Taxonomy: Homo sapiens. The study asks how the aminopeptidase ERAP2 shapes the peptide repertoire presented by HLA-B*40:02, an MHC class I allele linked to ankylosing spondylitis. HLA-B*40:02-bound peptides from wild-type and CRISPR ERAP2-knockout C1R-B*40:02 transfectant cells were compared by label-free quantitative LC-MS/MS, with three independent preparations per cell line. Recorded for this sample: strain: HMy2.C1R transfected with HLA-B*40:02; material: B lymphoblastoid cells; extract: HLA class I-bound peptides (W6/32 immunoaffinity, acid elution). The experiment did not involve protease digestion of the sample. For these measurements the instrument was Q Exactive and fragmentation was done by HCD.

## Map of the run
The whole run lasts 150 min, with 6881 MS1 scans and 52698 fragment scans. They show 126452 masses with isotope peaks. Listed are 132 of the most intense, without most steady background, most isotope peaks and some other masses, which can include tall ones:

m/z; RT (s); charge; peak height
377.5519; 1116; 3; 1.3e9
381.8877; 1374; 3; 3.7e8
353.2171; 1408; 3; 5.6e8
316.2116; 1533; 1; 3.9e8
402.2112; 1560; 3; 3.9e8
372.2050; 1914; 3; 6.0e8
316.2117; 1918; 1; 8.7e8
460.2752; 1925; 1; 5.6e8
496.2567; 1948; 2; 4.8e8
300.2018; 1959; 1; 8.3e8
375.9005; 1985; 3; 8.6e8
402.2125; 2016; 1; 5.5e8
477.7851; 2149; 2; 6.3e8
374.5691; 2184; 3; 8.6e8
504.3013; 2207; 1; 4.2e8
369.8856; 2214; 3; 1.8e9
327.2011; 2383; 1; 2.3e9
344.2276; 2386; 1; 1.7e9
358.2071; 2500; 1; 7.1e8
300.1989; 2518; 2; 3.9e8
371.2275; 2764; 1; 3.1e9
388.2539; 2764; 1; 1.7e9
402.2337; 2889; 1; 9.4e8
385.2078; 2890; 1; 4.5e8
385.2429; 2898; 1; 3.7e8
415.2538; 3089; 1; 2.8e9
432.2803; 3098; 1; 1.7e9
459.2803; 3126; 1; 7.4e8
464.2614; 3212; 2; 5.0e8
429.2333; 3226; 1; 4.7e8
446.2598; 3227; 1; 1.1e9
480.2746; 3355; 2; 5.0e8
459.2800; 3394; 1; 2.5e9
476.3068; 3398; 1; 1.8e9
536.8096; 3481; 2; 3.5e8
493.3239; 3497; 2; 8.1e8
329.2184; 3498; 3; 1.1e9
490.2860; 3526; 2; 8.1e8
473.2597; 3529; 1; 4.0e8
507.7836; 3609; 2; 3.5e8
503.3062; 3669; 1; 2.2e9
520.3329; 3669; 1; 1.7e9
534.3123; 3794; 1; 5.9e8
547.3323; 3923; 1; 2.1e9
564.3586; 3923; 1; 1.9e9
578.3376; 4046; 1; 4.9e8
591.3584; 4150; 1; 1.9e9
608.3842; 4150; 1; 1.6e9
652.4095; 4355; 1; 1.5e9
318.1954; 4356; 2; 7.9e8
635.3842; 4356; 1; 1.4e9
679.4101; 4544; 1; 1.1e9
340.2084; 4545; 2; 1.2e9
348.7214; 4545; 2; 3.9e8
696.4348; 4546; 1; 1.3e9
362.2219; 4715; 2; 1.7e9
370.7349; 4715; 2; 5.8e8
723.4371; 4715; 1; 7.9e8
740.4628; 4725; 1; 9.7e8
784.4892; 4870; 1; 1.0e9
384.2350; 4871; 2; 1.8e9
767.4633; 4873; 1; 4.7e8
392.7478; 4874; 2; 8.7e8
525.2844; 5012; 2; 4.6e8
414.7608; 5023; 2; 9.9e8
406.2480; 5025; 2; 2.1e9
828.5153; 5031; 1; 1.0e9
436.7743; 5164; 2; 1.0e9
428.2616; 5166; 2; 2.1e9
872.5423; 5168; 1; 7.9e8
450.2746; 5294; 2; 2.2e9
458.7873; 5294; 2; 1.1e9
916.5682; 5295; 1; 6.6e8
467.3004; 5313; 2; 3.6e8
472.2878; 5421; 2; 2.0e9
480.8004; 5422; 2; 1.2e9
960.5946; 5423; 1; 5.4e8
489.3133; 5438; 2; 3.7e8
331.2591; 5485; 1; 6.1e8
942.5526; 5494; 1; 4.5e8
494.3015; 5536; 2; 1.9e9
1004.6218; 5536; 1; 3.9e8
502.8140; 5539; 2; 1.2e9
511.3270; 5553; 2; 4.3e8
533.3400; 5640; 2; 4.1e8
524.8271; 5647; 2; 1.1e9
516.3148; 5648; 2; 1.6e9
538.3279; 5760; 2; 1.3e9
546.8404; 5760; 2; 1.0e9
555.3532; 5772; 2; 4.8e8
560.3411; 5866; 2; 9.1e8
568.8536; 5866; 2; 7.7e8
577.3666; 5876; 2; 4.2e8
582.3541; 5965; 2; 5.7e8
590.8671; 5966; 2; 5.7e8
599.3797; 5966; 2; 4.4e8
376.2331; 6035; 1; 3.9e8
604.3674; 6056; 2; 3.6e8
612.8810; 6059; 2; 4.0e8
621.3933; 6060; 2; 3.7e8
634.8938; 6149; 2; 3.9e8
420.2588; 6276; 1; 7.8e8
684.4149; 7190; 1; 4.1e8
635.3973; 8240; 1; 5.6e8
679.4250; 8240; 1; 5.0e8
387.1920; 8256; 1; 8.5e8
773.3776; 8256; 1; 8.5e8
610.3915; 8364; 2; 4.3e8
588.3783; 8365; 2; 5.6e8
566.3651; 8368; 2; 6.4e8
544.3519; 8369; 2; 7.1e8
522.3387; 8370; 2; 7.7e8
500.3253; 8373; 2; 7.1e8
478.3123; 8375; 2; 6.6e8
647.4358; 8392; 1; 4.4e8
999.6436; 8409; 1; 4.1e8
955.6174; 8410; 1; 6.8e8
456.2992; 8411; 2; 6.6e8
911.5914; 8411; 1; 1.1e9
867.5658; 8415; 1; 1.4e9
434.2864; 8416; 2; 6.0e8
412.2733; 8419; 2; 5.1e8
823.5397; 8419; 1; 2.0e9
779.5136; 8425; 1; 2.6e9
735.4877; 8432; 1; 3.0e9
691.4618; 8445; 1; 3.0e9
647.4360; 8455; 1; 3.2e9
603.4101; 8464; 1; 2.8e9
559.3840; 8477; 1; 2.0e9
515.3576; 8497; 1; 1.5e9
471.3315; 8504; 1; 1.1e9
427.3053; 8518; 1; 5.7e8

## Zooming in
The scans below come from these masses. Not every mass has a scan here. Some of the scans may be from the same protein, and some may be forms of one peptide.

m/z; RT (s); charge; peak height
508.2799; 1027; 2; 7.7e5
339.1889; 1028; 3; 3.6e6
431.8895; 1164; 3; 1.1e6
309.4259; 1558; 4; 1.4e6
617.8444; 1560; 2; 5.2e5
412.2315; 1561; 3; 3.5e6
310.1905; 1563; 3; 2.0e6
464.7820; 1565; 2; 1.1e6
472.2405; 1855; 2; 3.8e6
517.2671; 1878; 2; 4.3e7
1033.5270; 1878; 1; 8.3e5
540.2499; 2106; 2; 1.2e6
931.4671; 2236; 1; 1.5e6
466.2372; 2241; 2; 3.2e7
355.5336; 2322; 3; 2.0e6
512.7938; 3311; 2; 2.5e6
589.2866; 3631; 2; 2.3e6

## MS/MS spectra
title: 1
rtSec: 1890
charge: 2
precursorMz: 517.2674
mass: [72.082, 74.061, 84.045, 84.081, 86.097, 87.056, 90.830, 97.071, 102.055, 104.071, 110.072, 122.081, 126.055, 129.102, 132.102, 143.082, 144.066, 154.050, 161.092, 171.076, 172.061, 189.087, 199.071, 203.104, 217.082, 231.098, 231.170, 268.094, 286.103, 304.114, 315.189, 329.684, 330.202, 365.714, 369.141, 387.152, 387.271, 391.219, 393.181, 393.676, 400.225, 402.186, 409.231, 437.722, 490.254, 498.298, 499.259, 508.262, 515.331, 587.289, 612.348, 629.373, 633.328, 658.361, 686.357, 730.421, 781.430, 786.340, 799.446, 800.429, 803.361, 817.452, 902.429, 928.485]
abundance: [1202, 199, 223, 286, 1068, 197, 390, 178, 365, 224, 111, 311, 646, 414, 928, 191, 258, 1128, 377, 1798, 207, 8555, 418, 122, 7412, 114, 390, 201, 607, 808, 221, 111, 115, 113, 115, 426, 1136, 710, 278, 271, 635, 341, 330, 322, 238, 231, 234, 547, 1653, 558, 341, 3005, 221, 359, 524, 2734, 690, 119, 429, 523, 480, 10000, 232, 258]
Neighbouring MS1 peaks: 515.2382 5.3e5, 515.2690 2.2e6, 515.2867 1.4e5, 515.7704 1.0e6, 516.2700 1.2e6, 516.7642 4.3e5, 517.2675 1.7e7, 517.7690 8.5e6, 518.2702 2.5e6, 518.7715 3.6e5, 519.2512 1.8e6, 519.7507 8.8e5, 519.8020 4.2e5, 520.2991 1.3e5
Top hit: SESTNQRVL (0.99)
Source protein: Transmembrane emp24 domain-containing protein 4 (TMED4, Q7Z7H5) (or a close relative)
What each peak is: 132.102 y1, 231.170 y2, 387.271 y3, 515.331 y4, 629.373 y5, 315.189 y5++, 730.421 y6, 365.714 y6++, 817.452 y7, 409.231 y7++, 217.082 b2, 304.114 b3, 803.361 b7, 402.186 b7++, 902.429 b8, 612.348 y5-NH3, 799.446 y7-H2O, 800.429 y7-NH3, 400.225 y7-H2O++, 928.485 y8-H2O, 199.071 b2-H2O, 286.103 b3-H2O, 387.152 b4-H2O, 786.340 b7-NH3, 393.181 b7-H2O++, 393.676 b7-NH3++, 189.087 a2, 508.262 prec-H2O++, 72.082 Imm-V, 74.061 Imm-T, 84.045 Imm-E-H2O, 86.097 Imm-L/I, 87.056 Imm-N, 102.055 Imm-E

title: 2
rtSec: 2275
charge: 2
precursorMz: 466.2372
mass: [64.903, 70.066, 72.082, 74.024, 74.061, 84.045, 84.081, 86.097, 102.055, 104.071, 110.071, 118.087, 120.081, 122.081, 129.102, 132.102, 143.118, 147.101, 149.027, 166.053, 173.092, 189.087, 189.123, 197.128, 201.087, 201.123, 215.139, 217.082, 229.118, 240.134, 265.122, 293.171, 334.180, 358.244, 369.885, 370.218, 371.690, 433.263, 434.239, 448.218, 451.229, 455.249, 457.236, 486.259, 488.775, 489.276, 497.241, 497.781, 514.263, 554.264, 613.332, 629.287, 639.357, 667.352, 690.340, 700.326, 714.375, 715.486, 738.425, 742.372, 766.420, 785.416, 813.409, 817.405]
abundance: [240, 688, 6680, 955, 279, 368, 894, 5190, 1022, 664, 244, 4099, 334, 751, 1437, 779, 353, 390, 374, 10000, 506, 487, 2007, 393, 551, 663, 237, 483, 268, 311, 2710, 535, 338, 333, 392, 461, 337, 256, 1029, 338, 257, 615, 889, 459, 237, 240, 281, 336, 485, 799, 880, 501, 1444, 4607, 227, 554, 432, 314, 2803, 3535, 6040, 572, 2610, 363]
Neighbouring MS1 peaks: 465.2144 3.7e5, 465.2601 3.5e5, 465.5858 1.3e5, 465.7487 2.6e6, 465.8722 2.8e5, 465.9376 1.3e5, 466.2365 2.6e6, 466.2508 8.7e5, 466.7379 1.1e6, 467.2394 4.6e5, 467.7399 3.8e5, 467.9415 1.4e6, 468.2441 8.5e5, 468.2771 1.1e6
Top hit: REGPGGLVM(+15.99) (0.99)
Source protein: Arf-GAP with coiled-coil, ANK repeat and PH domain-containing protein 1 (ACAP1, Q15027)
What each peak is: 166.053 y1, 265.122 y2, 554.264 b6, 667.352 b7, 334.180 b7++, 766.420 b8, 201.123 y2-CH4SO, 639.357 a7, 738.425 a8, 434.239 prec-CH4SO++, 457.236 prec-H2O++, 70.066 Imm-P, 72.082 Imm-V, 84.045 Imm-E-H2O, 86.097 Imm-L/I, 102.055 Imm-E

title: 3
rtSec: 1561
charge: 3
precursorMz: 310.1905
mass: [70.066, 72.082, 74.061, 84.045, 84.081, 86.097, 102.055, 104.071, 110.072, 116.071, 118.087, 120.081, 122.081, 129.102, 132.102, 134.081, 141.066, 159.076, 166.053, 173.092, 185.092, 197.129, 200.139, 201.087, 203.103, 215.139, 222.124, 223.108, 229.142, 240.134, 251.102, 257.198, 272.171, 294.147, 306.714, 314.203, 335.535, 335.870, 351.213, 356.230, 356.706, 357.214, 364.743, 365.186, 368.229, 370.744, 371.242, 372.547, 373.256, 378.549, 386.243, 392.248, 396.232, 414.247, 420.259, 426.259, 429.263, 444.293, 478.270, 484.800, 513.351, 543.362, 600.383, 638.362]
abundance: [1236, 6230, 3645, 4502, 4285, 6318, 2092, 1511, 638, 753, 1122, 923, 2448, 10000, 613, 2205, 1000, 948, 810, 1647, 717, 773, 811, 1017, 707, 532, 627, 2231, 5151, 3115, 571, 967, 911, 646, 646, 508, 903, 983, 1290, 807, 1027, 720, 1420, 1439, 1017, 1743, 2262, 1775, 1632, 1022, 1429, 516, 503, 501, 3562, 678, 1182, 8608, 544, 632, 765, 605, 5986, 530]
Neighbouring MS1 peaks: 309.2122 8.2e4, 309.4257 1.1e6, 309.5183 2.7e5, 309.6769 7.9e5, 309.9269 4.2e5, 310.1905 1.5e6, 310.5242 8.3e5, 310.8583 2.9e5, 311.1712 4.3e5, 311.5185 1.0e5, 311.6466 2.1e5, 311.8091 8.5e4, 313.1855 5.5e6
Top hit: AEKGVARVV (0.99)
Source protein: ETS-related transcription factor Elf-2 (ELF2, Q15723)
What each peak is: 118.087 y1, 373.256 y3, 444.293 y4, 543.362 y5, 600.383 y6, 364.743 y7++, 429.263 y8++, 201.087 b2, 356.706 b7++, 356.230 y3-NH3, 420.259 y8-H2O++, 185.092 b4-NH3++, 173.092 a2, 72.082 Imm-V, 84.045 Imm-E-H2O, 84.081 Imm-K-NH3, 102.055 Imm-E

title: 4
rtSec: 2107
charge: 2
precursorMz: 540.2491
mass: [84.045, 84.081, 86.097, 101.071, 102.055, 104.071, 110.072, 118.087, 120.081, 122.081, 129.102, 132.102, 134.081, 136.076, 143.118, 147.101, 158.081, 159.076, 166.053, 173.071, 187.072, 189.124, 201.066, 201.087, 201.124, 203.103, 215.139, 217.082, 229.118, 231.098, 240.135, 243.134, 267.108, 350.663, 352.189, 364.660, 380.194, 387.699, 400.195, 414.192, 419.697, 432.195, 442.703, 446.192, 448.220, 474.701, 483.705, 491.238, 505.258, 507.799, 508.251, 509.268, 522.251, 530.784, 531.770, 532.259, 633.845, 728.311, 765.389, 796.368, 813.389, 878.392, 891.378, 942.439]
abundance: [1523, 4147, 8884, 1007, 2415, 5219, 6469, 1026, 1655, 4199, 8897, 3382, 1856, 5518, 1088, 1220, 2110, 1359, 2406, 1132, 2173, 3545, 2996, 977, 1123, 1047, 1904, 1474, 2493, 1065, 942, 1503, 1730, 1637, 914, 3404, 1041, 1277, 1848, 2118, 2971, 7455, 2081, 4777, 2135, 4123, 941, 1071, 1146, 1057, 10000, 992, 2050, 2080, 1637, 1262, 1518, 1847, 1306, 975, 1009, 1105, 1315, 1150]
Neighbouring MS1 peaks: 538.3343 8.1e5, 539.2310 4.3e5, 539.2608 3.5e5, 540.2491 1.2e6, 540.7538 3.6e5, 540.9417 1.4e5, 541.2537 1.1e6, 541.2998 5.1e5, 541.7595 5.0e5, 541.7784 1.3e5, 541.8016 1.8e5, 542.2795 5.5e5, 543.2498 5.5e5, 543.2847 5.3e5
Top hit: HERSM(+15.99)AYGL (0.99)
Source protein: Hippocampus abundant transcript 1 protein (MFSD14A, Q96MC6)
What each peak is: 132.102 y1, 189.124 y2, 352.189 y3, 813.389 y7, 942.439 y8, 267.108 b2, 728.311 b6, 364.660 b6++, 891.378 b7, 446.192 b7++, 474.701 b8++, 796.368 y7-NH3, 508.251 prec-CH4SO++, 84.045 Imm-E-H2O, 86.097 Imm-L/I, 102.055 Imm-E, 110.072 Imm-H, 136.076 Imm-Y

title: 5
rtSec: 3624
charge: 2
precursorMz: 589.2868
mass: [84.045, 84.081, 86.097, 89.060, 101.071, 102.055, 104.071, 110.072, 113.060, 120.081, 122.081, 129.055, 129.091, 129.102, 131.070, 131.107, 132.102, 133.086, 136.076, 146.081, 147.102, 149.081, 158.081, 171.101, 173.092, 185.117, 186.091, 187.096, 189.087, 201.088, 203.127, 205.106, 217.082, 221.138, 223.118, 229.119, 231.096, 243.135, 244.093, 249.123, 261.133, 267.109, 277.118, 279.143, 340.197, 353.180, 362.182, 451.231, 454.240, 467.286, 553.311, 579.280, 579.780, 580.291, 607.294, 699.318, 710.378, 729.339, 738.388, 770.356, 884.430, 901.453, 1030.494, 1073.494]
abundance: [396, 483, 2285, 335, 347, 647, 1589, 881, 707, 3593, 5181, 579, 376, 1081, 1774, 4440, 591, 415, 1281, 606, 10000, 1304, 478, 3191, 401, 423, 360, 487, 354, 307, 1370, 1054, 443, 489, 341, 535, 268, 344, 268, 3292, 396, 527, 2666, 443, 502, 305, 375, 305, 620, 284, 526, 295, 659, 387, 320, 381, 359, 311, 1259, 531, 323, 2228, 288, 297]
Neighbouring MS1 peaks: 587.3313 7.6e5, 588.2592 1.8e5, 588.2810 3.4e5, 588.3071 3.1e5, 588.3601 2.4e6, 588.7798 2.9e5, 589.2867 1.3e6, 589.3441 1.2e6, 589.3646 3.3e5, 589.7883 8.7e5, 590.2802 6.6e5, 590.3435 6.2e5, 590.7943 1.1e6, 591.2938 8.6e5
Top hit: FEYGQVNHAL (0.99)
Source protein: Gamma-tubulin complex component 2 (TUBGCP2, Q9BSJ2)
What each peak is: 132.102 y1, 340.197 y3, 454.240 y4, 553.311 y5, 738.388 y7, 901.453 y8, 451.231 y8++, 1030.494 y9, 277.118 b2, 884.430 y8-NH3, 249.123 a2, 84.045 Imm-E-H2O, 86.097 Imm-L/I, 101.071 Imm-Q, 102.055 Imm-E, 110.072 Imm-H, 120.081 Imm-F, 136.076 Imm-Y

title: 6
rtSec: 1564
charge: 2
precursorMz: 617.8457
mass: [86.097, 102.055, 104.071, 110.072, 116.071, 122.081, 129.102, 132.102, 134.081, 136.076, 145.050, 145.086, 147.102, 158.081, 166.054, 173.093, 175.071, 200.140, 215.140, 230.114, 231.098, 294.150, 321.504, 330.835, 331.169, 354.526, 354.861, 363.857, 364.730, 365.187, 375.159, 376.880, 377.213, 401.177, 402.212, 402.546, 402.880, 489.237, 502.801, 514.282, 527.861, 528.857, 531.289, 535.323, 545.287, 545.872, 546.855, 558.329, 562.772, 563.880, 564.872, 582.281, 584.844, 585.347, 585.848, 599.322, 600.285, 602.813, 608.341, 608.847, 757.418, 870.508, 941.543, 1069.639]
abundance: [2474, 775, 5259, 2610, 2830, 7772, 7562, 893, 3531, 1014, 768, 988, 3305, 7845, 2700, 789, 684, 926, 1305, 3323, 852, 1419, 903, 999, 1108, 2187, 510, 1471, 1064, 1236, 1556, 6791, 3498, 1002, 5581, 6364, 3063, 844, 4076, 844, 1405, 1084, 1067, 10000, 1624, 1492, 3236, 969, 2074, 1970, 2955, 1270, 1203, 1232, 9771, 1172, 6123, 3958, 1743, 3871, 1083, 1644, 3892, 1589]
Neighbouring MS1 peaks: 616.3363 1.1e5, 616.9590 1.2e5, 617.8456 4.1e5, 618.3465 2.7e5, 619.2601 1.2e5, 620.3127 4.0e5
Top hit: TEIREKLAKM(+15.99) (0.98)
Source protein: Small ribosomal subunit protein eS24 (RPS24, P62847)
What each peak is: 166.054 y1, 294.150 y2, 365.187 y3, 502.801 y8++, 231.098 b2, 757.418 b6, 870.508 b7, 941.543 b8, 1069.639 b9, 535.323 b9++, 585.848 prec-CH4SO++, 608.847 prec-H2O++, 86.097 Imm-L/I, 102.055 Imm-E

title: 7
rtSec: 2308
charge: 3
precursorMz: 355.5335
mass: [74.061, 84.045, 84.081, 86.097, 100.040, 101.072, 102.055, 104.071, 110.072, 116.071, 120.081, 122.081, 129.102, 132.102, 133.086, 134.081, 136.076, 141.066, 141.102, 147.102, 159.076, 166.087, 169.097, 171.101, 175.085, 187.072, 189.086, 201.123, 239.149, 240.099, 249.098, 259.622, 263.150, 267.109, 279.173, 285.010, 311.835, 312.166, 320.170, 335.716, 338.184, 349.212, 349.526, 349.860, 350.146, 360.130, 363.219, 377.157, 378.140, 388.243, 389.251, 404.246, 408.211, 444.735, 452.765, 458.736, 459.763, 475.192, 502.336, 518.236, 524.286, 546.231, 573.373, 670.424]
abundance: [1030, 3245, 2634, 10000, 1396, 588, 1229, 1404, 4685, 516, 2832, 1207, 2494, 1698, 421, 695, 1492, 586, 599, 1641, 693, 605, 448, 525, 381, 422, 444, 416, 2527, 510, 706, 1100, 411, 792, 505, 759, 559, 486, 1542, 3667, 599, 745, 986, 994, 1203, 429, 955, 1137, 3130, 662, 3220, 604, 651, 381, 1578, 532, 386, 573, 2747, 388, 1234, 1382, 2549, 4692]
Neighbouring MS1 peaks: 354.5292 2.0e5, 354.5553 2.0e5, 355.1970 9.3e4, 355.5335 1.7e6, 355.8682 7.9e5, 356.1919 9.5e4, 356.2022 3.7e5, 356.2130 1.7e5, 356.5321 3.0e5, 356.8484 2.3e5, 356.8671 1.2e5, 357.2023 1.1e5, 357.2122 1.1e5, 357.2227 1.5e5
Top hit: QEHPAIRTL (0.99)
Source protein: Ran-binding protein 6 (RANBP6, O60518)
What each peak is: 132.102 y1, 389.251 y3, 502.336 y4, 573.373 y5, 670.424 y6, 335.716 y6++, 404.246 y7++, 459.763 y8-H2O++, 240.099 b2-H2O, 377.157 b3-H2O, 378.140 b3-NH3, 475.192 b4-NH3, 546.231 b5-NH3, 408.211 b7-NH3++, 458.736 b8-NH3++, 101.072 a1, 349.526 prec-H2O+++, 349.860 prec-NH3+++, 141.102 PA-CO internal, 169.097 PA internal, 249.098 EH-H2O internal, 267.109 EH internal, 74.061 Imm-T, 84.045 Imm-E-H2O, 86.097 Imm-L/I, 102.055 Imm-E, 110.072 Imm-H

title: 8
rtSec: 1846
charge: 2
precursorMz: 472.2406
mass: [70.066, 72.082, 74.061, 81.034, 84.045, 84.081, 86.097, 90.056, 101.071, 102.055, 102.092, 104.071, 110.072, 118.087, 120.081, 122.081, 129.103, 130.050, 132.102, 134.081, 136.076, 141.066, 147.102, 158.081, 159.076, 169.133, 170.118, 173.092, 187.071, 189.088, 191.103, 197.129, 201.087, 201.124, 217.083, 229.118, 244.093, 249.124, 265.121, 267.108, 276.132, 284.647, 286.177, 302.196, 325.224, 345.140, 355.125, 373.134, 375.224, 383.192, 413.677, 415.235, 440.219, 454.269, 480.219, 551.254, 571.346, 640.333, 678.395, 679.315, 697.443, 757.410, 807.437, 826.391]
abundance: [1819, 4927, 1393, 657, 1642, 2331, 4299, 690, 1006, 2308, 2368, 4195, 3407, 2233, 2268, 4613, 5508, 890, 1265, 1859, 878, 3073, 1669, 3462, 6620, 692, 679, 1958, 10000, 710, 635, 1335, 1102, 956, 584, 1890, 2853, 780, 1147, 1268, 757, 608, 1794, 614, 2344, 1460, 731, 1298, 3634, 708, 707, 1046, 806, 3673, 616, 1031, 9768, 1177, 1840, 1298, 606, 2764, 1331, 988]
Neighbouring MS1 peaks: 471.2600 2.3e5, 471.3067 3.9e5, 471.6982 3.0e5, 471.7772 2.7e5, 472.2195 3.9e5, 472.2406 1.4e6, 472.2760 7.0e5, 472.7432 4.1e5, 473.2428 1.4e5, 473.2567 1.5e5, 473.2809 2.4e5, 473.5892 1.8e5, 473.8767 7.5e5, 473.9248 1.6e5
Top hit: GEGEPVKEV (0.99)
Source protein: WW domain-binding protein 1 (WBP1, Q96G27)
What each peak is: 118.087 y1, 375.224 y3, 571.346 y5, 286.177 y5++, 757.410 y7, 187.071 b2, 244.093 b3, 373.134 b4, 826.391 b8, 229.118 y2-H2O, 355.125 b4-H2O, 159.076 a2, 345.140 a4, 325.224 PVK internal, 383.192 GEPV internal, 454.269 EPVK internal, 70.066 Imm-P, 72.082 Imm-V, 84.045 Imm-E-H2O, 84.081 Imm-K-NH3, 102.055 Imm-E

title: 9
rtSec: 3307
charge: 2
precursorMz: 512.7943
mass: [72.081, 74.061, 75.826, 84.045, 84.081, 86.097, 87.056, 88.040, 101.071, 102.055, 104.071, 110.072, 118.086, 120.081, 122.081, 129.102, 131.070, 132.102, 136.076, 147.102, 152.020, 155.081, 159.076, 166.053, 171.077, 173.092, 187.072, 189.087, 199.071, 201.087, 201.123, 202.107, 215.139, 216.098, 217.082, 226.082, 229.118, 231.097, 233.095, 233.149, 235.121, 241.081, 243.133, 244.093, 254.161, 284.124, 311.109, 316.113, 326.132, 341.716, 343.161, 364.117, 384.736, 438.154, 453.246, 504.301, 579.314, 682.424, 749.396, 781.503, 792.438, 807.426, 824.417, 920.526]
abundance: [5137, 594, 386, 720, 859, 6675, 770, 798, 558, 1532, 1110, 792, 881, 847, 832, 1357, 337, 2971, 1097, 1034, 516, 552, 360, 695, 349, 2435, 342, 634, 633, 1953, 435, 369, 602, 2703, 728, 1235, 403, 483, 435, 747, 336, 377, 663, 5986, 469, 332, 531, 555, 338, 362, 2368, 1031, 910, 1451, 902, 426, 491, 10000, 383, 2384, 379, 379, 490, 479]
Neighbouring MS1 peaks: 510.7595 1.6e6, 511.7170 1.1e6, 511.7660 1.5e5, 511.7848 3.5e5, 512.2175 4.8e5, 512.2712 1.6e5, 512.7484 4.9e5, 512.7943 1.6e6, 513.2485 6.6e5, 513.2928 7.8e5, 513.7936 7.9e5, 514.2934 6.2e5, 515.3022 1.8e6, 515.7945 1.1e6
Top hit: NEVPRPVTL (0.95)
Source protein: 28S rRNA (cytosine(4447)-C(5))-methyltransferase (NOP2, P46087)
What each peak is: 132.102 y1, 233.149 y2, 682.424 y6, 341.716 y6++, 244.093 b2, 343.161 b3, 792.438 b7, 215.139 y2-H2O, 226.082 b2-H2O, 326.132 b3-NH3, 87.056 a1, 216.098 a2, 201.123 VT internal, 229.118 EV internal, 254.161 PR internal, 72.081 Imm-V, 74.061 Imm-T, 84.045 Imm-E-H2O, 86.097 Imm-L/I, 102.055 Imm-E

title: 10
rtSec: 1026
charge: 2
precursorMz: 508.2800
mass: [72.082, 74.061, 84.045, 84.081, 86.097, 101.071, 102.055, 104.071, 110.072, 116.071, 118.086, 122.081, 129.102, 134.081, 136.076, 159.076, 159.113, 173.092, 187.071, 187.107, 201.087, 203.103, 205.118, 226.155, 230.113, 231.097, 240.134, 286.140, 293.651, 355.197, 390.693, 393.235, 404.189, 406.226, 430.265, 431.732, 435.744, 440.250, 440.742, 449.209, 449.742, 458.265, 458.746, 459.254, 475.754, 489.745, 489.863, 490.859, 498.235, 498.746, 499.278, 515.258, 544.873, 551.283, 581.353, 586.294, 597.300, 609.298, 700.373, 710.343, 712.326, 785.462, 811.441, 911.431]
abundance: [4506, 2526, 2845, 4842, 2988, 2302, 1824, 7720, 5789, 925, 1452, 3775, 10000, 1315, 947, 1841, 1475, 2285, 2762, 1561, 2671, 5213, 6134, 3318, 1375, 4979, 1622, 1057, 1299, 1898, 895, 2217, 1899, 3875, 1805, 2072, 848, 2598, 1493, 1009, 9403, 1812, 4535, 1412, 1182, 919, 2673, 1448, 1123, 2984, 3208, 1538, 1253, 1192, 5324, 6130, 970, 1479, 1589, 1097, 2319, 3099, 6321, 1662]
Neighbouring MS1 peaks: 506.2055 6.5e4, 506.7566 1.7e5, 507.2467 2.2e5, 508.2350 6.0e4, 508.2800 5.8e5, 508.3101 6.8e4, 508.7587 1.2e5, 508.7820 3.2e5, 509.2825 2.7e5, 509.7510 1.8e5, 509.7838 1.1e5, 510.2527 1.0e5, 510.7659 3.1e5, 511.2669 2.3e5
Top hit: TEQRAPKSV (0.99)
Source protein: Unconventional myosin-VI (MYO6, Q9UM54)
What each peak is: 118.086 y1, 205.118 y2, 430.265 y4, 785.462 y7, 393.235 y7++, 231.097 b2, 515.258 b4, 586.294 b5, 293.651 b5++, 811.441 b7, 406.226 b7++, 449.742 b8++, 187.107 y2-H2O, 498.235 b4-NH3, 74.061 a1, 203.103 a2, 499.278 prec-H2O++, 72.082 Imm-V, 84.045 Imm-E-H2O, 84.081 Imm-K-NH3, 101.071 Imm-Q, 102.055 Imm-E

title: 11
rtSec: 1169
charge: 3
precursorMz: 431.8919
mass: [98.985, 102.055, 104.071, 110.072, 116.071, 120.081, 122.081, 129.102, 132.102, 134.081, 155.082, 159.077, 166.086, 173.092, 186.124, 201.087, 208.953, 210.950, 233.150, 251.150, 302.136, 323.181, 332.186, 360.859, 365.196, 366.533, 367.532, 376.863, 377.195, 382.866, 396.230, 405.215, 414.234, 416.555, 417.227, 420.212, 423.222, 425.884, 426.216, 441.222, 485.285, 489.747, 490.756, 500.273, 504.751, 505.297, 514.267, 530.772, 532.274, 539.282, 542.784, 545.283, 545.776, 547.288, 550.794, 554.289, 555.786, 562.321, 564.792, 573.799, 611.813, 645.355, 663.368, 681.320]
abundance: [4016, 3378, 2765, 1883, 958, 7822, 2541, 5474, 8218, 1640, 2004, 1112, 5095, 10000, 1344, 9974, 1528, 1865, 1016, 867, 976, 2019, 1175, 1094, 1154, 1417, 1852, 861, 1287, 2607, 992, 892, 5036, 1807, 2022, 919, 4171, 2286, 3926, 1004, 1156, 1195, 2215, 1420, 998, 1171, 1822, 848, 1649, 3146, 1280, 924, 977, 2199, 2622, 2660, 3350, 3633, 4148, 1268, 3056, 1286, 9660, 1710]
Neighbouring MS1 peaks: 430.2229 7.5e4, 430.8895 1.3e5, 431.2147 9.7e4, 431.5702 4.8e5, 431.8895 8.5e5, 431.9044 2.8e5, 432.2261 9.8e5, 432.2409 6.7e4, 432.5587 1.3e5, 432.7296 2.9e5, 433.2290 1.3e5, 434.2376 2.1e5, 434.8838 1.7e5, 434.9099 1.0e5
Top hit: AERKQERETF (0.99)
Source protein: Transcriptional regulator ATRX (ATRX, P46100)
What each peak is: 166.086 y1, 681.320 y5, 547.288 y8++, 365.196 y8+++, 611.813 y9++, 201.087 b2, 485.285 b4, 514.267 b8++, 564.792 b9++, 555.786 b9-H2O++, 173.092 a2, 425.884 prec-H2O+++, 426.216 prec-NH3+++, 102.055 Imm-E, 120.081 Imm-F
Probable second peptide in the scan: AETGSGKTL, charge 2, m/z 432.23; its peaks: 132.102 y1, 233.150 y2, 302.136 b3, 505.297 y5, 562.321 y6, 663.368 y7

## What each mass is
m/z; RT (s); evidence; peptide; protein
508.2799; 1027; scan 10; TEQRAPKSV; MYO6
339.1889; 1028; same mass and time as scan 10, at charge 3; TEQRAPKSV; MYO6
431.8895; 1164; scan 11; AERKQERETF; ATRX
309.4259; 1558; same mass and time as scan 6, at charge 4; TEIREKLAKM(+15.99); RPS24
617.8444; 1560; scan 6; TEIREKLAKM(+15.99); RPS24
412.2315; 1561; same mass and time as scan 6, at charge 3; TEIREKLAKM(+15.99); RPS24
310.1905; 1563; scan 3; AEKGVARVV; ELF2
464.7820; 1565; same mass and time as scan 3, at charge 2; AEKGVARVV; ELF2
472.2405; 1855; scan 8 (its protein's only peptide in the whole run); GEGEPVKEV; WBP1 (rests on one peptide)
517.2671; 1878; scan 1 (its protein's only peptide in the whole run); SESTNQRVL; TMED4 (or a close relative) (rests on one peptide)
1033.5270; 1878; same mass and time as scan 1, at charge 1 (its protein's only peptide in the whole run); SESTNQRVL; TMED4 (or a close relative) (rests on one peptide)
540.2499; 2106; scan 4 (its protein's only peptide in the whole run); HERSM(+15.99)AYGL; MFSD14A (rests on one peptide)
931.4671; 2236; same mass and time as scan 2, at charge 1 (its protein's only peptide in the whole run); REGPGGLVM(+15.99); ACAP1 (rests on one peptide)
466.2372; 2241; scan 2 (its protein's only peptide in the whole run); REGPGGLVM(+15.99); ACAP1 (rests on one peptide)
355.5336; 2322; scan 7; QEHPAIRTL; RANBP6
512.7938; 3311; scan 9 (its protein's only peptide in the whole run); NEVPRPVTL; NOP2 (rests on one peptide)
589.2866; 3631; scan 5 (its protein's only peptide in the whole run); FEYGQVNHAL; TUBGCP2 (rests on one peptide)